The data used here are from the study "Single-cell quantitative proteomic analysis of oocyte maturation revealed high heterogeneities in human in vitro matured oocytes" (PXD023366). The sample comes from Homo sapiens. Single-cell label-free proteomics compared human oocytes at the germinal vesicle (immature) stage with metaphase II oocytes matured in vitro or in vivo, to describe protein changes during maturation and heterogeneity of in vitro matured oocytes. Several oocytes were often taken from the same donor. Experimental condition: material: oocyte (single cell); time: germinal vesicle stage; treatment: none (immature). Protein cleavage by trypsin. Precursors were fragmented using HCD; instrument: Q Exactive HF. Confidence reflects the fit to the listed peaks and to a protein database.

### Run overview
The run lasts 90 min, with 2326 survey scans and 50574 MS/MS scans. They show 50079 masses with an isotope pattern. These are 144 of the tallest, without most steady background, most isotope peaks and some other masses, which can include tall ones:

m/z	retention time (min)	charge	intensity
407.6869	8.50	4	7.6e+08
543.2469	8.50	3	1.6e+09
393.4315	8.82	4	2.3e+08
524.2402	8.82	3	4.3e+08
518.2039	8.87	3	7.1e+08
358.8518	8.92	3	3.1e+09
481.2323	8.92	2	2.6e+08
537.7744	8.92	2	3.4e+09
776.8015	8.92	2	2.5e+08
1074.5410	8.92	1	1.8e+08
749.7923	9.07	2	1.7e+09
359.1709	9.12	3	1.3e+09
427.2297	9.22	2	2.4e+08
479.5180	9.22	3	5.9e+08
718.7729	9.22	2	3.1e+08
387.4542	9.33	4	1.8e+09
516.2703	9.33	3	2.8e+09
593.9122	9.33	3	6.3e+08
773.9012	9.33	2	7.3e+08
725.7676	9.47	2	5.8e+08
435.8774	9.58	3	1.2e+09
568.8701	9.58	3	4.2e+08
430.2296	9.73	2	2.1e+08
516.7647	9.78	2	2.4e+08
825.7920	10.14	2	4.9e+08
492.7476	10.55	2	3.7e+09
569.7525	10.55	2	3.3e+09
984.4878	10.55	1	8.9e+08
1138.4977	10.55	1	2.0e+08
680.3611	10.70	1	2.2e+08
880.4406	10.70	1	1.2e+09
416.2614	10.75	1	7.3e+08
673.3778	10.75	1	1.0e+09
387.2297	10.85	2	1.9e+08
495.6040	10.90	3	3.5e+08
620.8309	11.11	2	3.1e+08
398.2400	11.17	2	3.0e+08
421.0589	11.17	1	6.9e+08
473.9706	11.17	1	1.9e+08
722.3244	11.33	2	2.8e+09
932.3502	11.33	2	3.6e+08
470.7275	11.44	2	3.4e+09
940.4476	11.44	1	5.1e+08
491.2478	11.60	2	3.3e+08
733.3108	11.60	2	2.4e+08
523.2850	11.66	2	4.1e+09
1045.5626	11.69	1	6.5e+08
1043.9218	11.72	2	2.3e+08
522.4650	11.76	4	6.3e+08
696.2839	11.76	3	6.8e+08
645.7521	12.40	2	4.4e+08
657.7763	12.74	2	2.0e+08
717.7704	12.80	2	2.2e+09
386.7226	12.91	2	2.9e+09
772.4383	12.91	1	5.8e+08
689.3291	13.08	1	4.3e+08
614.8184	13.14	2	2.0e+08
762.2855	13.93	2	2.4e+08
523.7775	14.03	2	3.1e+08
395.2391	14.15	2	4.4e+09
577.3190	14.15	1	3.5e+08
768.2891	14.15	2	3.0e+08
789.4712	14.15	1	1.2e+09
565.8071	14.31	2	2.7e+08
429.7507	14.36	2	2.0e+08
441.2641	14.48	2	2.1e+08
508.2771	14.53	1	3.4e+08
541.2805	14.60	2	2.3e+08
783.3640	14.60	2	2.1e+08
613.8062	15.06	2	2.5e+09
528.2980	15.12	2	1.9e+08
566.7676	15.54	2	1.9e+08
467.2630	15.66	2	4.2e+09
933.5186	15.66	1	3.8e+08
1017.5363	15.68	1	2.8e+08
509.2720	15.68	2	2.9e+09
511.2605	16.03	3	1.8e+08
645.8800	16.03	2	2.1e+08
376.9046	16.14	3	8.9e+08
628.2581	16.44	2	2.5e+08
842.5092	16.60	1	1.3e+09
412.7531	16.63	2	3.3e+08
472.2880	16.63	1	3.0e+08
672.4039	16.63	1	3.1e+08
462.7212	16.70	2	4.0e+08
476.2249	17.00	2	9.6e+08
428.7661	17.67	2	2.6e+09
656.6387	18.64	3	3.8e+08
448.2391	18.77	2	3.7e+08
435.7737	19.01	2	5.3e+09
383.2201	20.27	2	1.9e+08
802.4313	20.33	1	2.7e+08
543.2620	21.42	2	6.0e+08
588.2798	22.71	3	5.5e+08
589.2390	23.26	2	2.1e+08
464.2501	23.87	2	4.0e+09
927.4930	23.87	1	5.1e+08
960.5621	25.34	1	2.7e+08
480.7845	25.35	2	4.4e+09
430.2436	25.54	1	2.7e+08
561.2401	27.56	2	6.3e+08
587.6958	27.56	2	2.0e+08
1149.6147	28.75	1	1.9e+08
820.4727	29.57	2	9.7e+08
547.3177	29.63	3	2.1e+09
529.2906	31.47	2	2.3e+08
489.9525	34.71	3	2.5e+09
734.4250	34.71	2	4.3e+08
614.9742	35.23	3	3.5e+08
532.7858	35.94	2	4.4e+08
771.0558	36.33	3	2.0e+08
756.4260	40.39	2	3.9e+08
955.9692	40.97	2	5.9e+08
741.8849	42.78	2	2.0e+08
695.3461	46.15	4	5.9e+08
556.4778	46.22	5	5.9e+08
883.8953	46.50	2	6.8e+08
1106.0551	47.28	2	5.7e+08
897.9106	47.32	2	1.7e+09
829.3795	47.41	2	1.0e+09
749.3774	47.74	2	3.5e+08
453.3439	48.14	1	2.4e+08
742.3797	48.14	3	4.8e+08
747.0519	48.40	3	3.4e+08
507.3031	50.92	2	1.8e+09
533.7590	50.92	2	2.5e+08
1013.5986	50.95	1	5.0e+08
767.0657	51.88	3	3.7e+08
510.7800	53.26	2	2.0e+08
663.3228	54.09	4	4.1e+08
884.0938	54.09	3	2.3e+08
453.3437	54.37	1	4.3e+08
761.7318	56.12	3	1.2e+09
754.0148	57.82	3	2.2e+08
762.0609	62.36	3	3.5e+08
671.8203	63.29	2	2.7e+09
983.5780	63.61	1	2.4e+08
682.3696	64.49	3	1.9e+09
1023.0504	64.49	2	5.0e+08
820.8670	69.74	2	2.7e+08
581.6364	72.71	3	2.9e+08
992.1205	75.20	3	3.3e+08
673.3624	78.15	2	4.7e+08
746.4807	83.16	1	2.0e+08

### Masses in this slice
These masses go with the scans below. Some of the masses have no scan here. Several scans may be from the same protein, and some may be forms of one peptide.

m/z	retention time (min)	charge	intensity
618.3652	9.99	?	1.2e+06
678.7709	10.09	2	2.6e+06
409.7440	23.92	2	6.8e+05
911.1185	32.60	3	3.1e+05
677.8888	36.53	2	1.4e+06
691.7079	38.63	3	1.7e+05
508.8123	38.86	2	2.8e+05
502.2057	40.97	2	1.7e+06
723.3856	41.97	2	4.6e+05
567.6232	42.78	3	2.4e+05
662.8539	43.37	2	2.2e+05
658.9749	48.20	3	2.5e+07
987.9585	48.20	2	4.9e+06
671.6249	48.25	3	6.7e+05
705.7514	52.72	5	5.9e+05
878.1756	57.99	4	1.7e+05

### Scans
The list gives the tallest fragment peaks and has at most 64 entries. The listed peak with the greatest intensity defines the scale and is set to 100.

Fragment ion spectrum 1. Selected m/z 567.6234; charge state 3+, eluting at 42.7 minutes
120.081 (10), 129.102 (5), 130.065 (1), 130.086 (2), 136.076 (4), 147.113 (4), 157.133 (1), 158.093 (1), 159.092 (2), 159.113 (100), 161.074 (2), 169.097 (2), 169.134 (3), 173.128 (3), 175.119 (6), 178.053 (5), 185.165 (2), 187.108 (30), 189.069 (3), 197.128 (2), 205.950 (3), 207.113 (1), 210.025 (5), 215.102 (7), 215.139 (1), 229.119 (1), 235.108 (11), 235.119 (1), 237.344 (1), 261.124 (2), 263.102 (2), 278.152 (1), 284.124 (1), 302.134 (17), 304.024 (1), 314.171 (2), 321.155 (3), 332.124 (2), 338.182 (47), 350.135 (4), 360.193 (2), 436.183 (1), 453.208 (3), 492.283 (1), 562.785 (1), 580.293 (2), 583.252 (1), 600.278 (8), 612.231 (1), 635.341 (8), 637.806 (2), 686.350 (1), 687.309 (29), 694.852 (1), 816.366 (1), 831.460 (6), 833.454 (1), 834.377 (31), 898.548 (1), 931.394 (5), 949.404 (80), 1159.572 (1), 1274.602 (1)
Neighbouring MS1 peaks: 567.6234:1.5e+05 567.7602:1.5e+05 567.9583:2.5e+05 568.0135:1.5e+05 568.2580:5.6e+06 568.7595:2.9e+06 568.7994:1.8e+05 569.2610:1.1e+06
Peptide: VDVLDSGDSAHLTLMK
Match probability: 90%
Protein: Glycogenin-1 (GYG1, P46976)
Peak labels: 129.102 [y1-H2O], 130.086 [y1-NH3], 147.113 [y1], 187.108 [a2], 215.102 [b2], 261.124 [y2-NH3], 278.152 [y2], 314.171 [b3], 492.283 [y4], 580.293 [y11++], 637.806 [y12++], 1159.572 [y11], 1274.602 [y12]

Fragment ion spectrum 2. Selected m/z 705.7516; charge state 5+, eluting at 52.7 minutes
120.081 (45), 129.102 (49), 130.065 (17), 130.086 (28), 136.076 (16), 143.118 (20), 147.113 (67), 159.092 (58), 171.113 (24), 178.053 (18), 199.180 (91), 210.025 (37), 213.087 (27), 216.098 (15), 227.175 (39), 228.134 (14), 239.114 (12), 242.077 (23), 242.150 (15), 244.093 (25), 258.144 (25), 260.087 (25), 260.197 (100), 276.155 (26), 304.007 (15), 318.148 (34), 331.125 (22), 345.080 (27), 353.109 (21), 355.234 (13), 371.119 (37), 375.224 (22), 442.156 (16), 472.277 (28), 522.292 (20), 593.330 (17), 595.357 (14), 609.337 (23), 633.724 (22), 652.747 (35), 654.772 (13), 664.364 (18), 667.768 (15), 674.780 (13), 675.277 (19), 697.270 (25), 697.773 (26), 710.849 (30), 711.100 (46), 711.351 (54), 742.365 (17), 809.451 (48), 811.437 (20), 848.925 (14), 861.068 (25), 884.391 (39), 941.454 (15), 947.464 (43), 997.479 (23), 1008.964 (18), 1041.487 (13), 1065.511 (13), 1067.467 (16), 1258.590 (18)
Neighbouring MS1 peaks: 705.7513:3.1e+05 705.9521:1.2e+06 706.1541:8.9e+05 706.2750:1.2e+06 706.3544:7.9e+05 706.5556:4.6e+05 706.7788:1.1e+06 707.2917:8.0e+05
Peptide: LLQDSGAPDGTLNIIHGQHEAVNFIC[Carbamidomethyl]DHPDIK
Match probability: 90%
Protein: Methylmalonate-semialdehyde/malonate-semialdehyde dehydrogenase [acylating], mitochondrial (ALDH6A1, Q02252)
Peak labels: 120.081 [immonium F], 129.102 [y1-H2O], 130.086 [y1-NH3], 147.113 [y1], 199.180 [a2], 216.098 [int SGA], 227.175 [b2], 242.077 [int DSG-H2O], 260.087 [int DSG], 260.197 [y2], 331.125 [int QDS], 355.234 [b3], 375.224 [y3], 472.277 [y4], 609.337 [y5], 884.391 [y7], 947.464 [y25+++], 997.479 [y8], 1008.964 [y17++], 1065.511 [y18++], 1258.590 [y10]

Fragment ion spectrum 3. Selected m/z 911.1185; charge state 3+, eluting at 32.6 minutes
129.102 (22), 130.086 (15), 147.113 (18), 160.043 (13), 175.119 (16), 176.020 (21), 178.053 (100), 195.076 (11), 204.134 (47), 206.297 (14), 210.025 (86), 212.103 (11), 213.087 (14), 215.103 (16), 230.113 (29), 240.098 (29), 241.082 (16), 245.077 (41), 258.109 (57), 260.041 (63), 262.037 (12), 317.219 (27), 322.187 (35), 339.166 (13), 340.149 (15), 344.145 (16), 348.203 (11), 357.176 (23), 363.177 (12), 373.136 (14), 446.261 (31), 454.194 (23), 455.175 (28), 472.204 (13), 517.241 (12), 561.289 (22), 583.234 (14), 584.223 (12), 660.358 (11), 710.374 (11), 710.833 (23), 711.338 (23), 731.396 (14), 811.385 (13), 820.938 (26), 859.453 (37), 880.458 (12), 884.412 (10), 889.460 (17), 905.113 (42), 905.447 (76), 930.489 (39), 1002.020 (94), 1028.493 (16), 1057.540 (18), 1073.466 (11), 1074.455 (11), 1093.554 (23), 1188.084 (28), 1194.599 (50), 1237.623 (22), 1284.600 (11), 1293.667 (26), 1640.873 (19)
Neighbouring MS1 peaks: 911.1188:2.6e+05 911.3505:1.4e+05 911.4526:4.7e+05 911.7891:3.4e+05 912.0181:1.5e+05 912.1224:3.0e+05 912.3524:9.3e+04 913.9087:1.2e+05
Peptide: QEVDEQPQHPLHVTYAGAAVDELGK
Match probability: 99%
Protein: Phosphatidylethanolamine-binding protein 1 (PEBP1, P30086)
Peak labels: 129.102 [y1-H2O], 130.086 [y1-NH3], 147.113 [y1], 204.134 [y2], 215.103 [int VD], 230.113 [a2], 240.098 [b2-H2O], 241.082 [b2-NH3], 245.077 [int DE], 258.109 [b2], 317.219 [y3], 339.166 [b3-H2O], 340.149 [b3-NH3], 344.145 [int EVD], 348.203 [int HPL], 357.176 [b3], 363.177 [int PQH], 373.136 [int DEQ], 446.261 [y4], 454.194 [b4-H2O], 455.175 [b4-NH3], 472.204 [b4], 561.289 [y5], 583.234 [b5-H2O], 584.223 [b5-NH3], 660.358 [y6], 710.374 [int PQHPLH], 710.833 [b12-H2O++], 711.338 [b12-H2O++ M+1], 731.396 [y7], 811.385 [b14-NH3++], 820.938 [y16++], 859.453 [y9], 880.458 [y17-H2O++], 889.460 [y17++], 905.113 [p-H2O+++], 905.447 [p-NH3+++], 930.489 [y10], 1002.020 [y19++], 1057.540 [y20-NH3++], 1073.466 [b9-H2O], 1074.455 [b9-NH3], 1093.554 [y11], 1188.084 [y22++], 1194.599 [y12], 1237.623 [y23++], 1293.667 [y13], 1640.873 [y16]

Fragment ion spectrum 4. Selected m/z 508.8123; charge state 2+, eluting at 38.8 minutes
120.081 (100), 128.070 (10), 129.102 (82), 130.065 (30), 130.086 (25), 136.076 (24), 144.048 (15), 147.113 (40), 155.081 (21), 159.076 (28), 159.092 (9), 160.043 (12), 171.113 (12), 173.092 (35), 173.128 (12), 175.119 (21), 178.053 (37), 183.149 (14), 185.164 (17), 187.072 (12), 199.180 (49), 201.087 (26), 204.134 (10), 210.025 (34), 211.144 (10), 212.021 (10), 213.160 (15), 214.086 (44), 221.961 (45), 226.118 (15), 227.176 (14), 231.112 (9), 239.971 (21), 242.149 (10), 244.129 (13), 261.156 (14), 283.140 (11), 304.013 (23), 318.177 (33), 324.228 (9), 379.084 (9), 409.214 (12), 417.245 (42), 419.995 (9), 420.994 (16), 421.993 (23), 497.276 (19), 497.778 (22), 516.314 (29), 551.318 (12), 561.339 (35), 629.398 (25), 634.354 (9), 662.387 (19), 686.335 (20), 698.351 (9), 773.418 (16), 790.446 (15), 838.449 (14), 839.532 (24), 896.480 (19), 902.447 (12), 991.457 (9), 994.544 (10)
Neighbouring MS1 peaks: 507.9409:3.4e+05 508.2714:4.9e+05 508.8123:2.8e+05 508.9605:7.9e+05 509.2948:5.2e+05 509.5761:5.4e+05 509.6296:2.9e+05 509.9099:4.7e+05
Peptide: LLQTPGFLK
Match probability: 99%
Protein: Derlin-3 (DERL3, Q96Q80)
Peak labels: 120.081 [immonium F], 129.102 [y1-H2O], 130.086 [y1-NH3], 147.113 [y1], 199.180 [a2], 227.176 [b2], 561.339 [y5], 662.387 [y6], 773.418 [y7-NH3], 790.446 [y7]
Likely also present: AEEDKIPLLVVGNK (3+), giving 201.087 [b2], 261.156 [y2], 318.177 [y3], 417.245 [y4], 516.314 [y5], 629.398 [y6], 686.335 [b6], 839.532 [y8]

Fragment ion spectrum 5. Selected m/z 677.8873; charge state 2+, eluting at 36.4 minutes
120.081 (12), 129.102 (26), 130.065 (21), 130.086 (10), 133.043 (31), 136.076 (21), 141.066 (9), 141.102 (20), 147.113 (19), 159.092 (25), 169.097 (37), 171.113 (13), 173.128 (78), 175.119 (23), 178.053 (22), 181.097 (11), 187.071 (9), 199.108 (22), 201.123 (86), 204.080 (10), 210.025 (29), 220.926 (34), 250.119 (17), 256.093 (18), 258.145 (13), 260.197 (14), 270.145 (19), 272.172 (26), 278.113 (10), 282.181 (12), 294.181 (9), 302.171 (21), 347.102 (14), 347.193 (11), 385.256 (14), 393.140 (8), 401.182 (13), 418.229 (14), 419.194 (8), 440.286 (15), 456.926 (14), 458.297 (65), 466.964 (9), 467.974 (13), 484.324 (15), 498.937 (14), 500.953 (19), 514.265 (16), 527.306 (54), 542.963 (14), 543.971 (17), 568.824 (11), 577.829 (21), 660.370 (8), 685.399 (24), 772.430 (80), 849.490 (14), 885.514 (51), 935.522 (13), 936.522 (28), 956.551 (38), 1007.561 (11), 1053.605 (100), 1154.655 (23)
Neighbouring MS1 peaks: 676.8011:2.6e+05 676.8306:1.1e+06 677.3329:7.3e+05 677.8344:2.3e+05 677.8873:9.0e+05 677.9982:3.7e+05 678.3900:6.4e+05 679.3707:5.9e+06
Peptide: TVTPALSSNVLPR
Match probability: 99%
Protein: Endoplasmic reticulum junction formation protein lunapark (LNPK, Q9C0E8)
Peak labels: 141.102 [int PA-CO], 169.097 [int PA], 171.113 [int TP-CO], 173.128 [a2], 175.119 [y1], 181.097 [int TP-H2O], 199.108 [int TP], 201.123 [b2], 270.145 [int TPA], 272.172 [y2], 282.181 [int PAL], 302.171 [b3], 385.256 [y3], 484.324 [y4], 527.306 [y10++], 568.824 [y11-H2O++], 577.829 [y11++], 685.399 [y6], 772.430 [y7], 885.514 [y8], 956.551 [y9], 1053.605 [y10], 1154.655 [y11]

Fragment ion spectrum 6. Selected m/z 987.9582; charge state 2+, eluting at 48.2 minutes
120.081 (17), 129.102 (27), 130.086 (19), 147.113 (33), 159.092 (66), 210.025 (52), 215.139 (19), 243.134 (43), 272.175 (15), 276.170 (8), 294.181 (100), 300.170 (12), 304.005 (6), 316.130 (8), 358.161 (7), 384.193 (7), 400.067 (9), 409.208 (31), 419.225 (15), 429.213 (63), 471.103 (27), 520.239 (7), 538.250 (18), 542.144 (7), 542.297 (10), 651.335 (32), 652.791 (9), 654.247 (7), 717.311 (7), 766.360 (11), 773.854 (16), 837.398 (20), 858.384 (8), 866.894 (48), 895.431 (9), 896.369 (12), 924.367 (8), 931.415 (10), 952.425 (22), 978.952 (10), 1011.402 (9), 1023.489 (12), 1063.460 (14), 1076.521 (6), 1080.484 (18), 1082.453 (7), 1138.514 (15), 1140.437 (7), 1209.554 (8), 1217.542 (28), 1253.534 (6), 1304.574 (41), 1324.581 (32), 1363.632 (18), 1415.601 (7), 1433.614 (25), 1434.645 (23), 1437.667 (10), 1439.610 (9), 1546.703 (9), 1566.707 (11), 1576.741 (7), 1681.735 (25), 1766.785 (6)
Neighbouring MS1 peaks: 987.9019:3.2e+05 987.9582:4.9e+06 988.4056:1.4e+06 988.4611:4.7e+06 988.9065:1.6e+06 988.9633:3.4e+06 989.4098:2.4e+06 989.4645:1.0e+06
Peptide: IEWLESHQDADIEDFK
Match probability: 99%
Protein: Endoplasmic reticulum chaperone BiP (HSPA5, P11021)
Peak labels: 120.081 [immonium F], 129.102 [y1-H2O], 130.086 [y1-NH3], 147.113 [y1], 159.092 [immonium W], 215.139 [a2], 243.134 [b2], 272.175 [int WL-CO], 276.170 [y2-H2O], 294.181 [y2], 300.170 [int WL], 316.130 [int EW], 358.161 [int DIE], 409.208 [y3], 429.213 [b3], 520.239 [y4-H2O], 538.250 [y4], 542.297 [b4], 651.335 [y5], 652.791 [y11++], 717.311 [y12++], 766.360 [y6], 773.854 [y13++], 837.398 [y7], 858.384 [y14-NH3++], 866.894 [y14++], 895.431 [b7], 931.415 [y15++], 952.425 [y8], 978.952 [p-H2O++], 1023.489 [b8], 1063.460 [y9-NH3], 1080.484 [y9], 1138.514 [b9], 1209.554 [b10], 1217.542 [y10], 1304.574 [y11], 1324.581 [b11], 1415.601 [y12-H2O], 1433.614 [y12], 1437.667 [b12], 1546.703 [y13], 1566.707 [b13], 1681.735 [b14]

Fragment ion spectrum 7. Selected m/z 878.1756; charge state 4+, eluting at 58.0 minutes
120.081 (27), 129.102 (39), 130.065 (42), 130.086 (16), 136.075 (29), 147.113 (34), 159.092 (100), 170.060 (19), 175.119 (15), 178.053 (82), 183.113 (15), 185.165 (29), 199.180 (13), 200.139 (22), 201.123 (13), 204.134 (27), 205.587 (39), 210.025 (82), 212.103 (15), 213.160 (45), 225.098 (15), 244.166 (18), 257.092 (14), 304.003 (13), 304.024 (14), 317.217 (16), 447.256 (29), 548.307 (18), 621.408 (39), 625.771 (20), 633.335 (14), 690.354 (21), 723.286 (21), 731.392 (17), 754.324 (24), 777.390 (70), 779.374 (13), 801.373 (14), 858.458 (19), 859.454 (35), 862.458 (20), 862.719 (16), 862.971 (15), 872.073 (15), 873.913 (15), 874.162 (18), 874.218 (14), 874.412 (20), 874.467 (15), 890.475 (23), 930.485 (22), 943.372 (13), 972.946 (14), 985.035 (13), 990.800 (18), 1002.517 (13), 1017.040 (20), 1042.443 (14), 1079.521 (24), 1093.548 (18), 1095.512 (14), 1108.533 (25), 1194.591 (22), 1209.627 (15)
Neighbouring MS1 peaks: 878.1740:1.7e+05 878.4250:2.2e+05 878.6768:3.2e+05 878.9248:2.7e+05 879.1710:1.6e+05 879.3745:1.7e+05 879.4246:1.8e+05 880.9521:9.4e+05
Peptide: WSGPLSLQEVDEQPQHPLHVTYAGAAVDELGK plus a potassium ion in place of a proton (+37.956 Da), site not determined
Match probability: 40%
Next best: something else, 60%
Protein: Phosphatidylethanolamine-binding protein 1 (PEBP1, P30086), if the peptide is right
Peak labels: 129.102 [y1-H2O], 130.086 [y1-NH3], 136.075 [immonium Y], 147.113 [y1], 159.092 [immonium W], 204.134 [y2], 317.217 [y3], 731.392 [y7], 859.454 [y9], 873.913 [p-NH3++++], 874.162 [p-NH3++++ M+1], 874.412 [p-NH3++++ M+2], 930.485 [y10], 1079.521 [y30+++], 1093.548 [y11], 1108.533 [y31+++], 1194.591 [y12]

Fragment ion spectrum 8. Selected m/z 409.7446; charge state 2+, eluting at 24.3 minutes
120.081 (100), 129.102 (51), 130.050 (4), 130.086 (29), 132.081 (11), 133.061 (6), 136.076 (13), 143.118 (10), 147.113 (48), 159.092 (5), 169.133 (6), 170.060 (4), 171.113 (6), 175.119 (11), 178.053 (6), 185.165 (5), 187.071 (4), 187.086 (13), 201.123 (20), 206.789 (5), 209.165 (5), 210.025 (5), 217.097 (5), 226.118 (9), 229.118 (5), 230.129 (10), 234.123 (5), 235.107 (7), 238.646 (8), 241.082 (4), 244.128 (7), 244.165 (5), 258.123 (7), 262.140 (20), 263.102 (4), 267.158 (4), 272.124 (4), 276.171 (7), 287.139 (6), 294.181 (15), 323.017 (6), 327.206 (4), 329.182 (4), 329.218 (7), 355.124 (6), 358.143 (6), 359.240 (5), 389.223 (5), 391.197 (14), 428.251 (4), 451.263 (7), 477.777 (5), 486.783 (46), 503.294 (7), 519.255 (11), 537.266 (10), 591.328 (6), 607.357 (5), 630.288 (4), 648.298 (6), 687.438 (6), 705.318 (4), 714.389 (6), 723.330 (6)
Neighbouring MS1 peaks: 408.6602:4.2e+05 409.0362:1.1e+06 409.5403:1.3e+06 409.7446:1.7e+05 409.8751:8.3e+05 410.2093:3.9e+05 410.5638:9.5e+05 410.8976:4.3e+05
Peptide: KDIAMLK
Match probability: 45%
Next best: DKALKDK at M+1, 10%; something else, 45%
The evidence is split between these peptides.
Protein: Ankyrin repeat domain-containing protein 18A (ANKRD18A, Q8IVF6), if the peptide is right
Peak labels for the leading candidate: 129.102 [y1-H2O], 130.086 [y1-NH3], 147.113 [y1], 226.118 [b2-H2O], 244.128 [b2], 329.218 [a3], 428.251 [b4]

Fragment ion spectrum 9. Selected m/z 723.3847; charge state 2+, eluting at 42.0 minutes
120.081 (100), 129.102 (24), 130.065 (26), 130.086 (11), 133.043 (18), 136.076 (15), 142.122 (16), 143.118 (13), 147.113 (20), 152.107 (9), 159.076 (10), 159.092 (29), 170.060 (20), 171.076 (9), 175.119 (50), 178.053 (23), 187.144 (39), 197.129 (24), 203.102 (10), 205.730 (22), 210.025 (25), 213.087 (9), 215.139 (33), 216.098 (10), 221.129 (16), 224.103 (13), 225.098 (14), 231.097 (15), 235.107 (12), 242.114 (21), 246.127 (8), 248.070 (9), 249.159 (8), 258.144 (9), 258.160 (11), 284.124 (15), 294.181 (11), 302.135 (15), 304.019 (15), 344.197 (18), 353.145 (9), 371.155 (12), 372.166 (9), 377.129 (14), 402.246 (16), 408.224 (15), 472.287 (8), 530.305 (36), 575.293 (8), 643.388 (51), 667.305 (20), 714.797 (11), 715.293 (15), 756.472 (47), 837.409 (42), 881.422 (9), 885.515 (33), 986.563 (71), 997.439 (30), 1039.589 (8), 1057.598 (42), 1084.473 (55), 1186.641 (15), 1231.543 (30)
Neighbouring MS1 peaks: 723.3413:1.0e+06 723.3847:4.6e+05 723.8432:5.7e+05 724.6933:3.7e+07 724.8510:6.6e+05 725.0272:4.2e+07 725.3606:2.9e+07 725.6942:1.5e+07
Peptide: ASTEATELLQNIR
Match probability: 99%
Protein: Citron Rho-interacting kinase (CIT, O14578)
Peak labels: 159.076 [b2], 175.119 [y1], 242.114 [b3-H2O], 284.124 [int TEA-H2O], 302.135 [int TEA], 371.155 [b4-H2O], 402.246 [y3], 530.305 [y4], 643.388 [y5], 756.472 [y6], 885.515 [y7], 986.563 [y8], 1039.589 [y9-H2O], 1057.598 [y9], 1186.641 [y10]

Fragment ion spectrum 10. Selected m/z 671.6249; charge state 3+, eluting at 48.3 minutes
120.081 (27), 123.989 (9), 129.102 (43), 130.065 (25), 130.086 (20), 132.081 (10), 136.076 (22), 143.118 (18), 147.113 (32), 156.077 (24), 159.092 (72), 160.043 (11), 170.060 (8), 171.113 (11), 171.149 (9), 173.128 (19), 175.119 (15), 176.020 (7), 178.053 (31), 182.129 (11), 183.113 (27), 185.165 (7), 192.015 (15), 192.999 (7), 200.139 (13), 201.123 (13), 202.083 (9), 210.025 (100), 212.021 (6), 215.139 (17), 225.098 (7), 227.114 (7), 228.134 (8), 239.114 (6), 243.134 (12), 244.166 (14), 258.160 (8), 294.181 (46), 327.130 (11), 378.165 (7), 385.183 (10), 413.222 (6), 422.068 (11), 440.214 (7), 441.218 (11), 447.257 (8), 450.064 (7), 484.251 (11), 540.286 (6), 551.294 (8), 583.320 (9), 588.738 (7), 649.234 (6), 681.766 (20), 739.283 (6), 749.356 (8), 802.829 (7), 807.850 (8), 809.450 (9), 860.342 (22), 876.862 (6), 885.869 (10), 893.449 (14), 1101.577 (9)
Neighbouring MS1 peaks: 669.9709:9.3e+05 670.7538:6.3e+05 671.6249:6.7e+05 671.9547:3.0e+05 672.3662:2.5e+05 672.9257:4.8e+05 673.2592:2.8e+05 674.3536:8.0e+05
Peptide: IEWLESHQDADIEDFK with a calcium ion in place of two protons (+37.947 Da); the site is not settled
Match probability: 40%
Next best: something else, 60%
Protein: Endoplasmic reticulum chaperone BiP (HSPA5, P11021), if the peptide is right
Peak labels: 120.081 [immonium F], 129.102 [y1-H2O], 130.086 [y1-NH3], 147.113 [y1], 159.092 [immonium W], 215.139 [a2], 243.134 [b2], 294.181 [y2], 588.738 [b9++], 681.766 [b11++], 802.829 [b13++], 860.342 [b14++], 876.862 [y14-H2O++], 885.869 [y14++]

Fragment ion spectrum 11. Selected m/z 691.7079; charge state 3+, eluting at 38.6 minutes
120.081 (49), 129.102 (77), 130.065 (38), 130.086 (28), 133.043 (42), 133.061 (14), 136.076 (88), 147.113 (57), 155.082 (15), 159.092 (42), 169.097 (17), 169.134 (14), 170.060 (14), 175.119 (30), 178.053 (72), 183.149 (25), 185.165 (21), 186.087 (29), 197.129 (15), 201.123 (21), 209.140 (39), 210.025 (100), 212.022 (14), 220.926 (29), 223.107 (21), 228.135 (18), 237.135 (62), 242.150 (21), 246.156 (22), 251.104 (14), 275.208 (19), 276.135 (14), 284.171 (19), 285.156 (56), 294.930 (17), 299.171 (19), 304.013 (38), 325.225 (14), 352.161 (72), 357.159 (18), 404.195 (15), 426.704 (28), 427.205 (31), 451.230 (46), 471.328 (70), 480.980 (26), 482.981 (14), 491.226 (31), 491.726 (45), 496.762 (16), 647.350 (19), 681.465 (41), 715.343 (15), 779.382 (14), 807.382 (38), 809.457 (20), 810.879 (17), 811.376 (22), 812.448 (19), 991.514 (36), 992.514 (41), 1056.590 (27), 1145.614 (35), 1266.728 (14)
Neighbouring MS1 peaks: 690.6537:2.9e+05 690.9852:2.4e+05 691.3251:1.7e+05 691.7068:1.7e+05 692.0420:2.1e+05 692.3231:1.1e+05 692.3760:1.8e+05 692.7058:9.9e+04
Peptide: DVHVPVC[Carbamidomethyl]PLC[Carbamidomethyl]NTPIPVKK
Match probability: 99%
Protein: AN1-type zinc finger protein 2A (ZFAND2A, Q8N6M9)
Peak labels: 129.102 [y1-H2O], 130.086 [y1-NH3], 133.043 [immonium C(cam)], 147.113 [y1], 275.208 [y2], 325.225 [int PVK], 352.161 [b3], 357.159 [int PVC[Carbamidomethyl]], 404.195 [b7++], 451.230 [b4], 471.328 [y4], 647.350 [b6], 681.465 [y6], 779.382 [a7], 807.382 [b7], 1056.590 [y9], 1266.728 [y11]

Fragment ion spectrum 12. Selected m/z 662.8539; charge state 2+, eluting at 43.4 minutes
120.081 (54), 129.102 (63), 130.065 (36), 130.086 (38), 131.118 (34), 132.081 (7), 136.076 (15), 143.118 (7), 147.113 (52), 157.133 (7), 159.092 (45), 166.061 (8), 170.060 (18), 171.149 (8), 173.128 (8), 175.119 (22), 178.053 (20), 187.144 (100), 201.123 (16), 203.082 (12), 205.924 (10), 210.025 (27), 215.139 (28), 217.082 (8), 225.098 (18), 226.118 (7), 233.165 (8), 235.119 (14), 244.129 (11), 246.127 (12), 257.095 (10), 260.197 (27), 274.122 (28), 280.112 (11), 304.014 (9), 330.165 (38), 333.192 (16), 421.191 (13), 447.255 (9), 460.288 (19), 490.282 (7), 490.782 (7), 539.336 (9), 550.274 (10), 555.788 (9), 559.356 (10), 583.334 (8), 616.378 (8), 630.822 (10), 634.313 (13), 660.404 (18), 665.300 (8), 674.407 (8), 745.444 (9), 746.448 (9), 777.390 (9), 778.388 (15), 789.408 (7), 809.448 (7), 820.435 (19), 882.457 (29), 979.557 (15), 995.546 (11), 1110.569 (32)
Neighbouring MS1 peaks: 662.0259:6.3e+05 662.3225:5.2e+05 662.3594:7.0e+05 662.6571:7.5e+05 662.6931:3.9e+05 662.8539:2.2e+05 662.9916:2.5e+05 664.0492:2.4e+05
Peptide: TLDLGQNHLWK
Match probability: 99%
Protein: Isoform 2 of NACHT, LRR and PYD domains-containing protein 7 (NLRP7, Q8WX94-2)
Peak labels: 129.102 [y1-H2O], 130.086 [y1-NH3], 147.113 [y1], 159.092 [immonium W], 187.144 [a2], 215.139 [b2], 330.165 [b3], 333.192 [y2], 555.788 [y9++], 583.334 [y4], 882.457 [y7], 995.546 [y8], 1110.569 [y9]

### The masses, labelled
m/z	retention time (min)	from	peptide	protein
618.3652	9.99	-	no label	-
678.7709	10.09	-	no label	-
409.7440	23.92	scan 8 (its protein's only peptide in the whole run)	KDIAMLK (only a guess)	ANKRD18A, if the peptide is right (rests on one peptide)
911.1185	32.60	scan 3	QEVDEQPQHPLHVTYAGAAVDELGK	PEBP1
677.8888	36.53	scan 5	TVTPALSSNVLPR	LNPK
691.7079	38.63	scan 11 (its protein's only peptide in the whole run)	DVHVPVC[Carbamidomethyl]PLC[Carbamidomethyl]NTPIPVKK	ZFAND2A (rests on one peptide)
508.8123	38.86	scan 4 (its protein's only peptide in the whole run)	LLQTPGFLK	DERL3 (rests on one peptide)
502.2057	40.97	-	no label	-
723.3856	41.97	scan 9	ASTEATELLQNIR	CIT
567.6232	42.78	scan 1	VDVLDSGDSAHLTLMK	GYG1
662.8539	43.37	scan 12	TLDLGQNHLWK	NLRP7
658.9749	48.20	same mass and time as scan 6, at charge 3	IEWLESHQDADIEDFK	HSPA5
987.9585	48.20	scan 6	IEWLESHQDADIEDFK	HSPA5
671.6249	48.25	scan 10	IEWLESHQDADIEDFK, carrying a calcium ion in place of two protons (+37.947 Da) at an undetermined site (only a guess)	HSPA5, if the peptide is right
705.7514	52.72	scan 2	LLQDSGAPDGTLNIIHGQHEAVNFIC[Carbamidomethyl]DHPDIK	ALDH6A1
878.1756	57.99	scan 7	WSGPLSLQEVDEQPQHPLHVTYAGAAVDELGK, carrying a potassium ion in place of a proton (+37.956 Da) at an undetermined site (only a guess)	PEBP1, if the peptide is right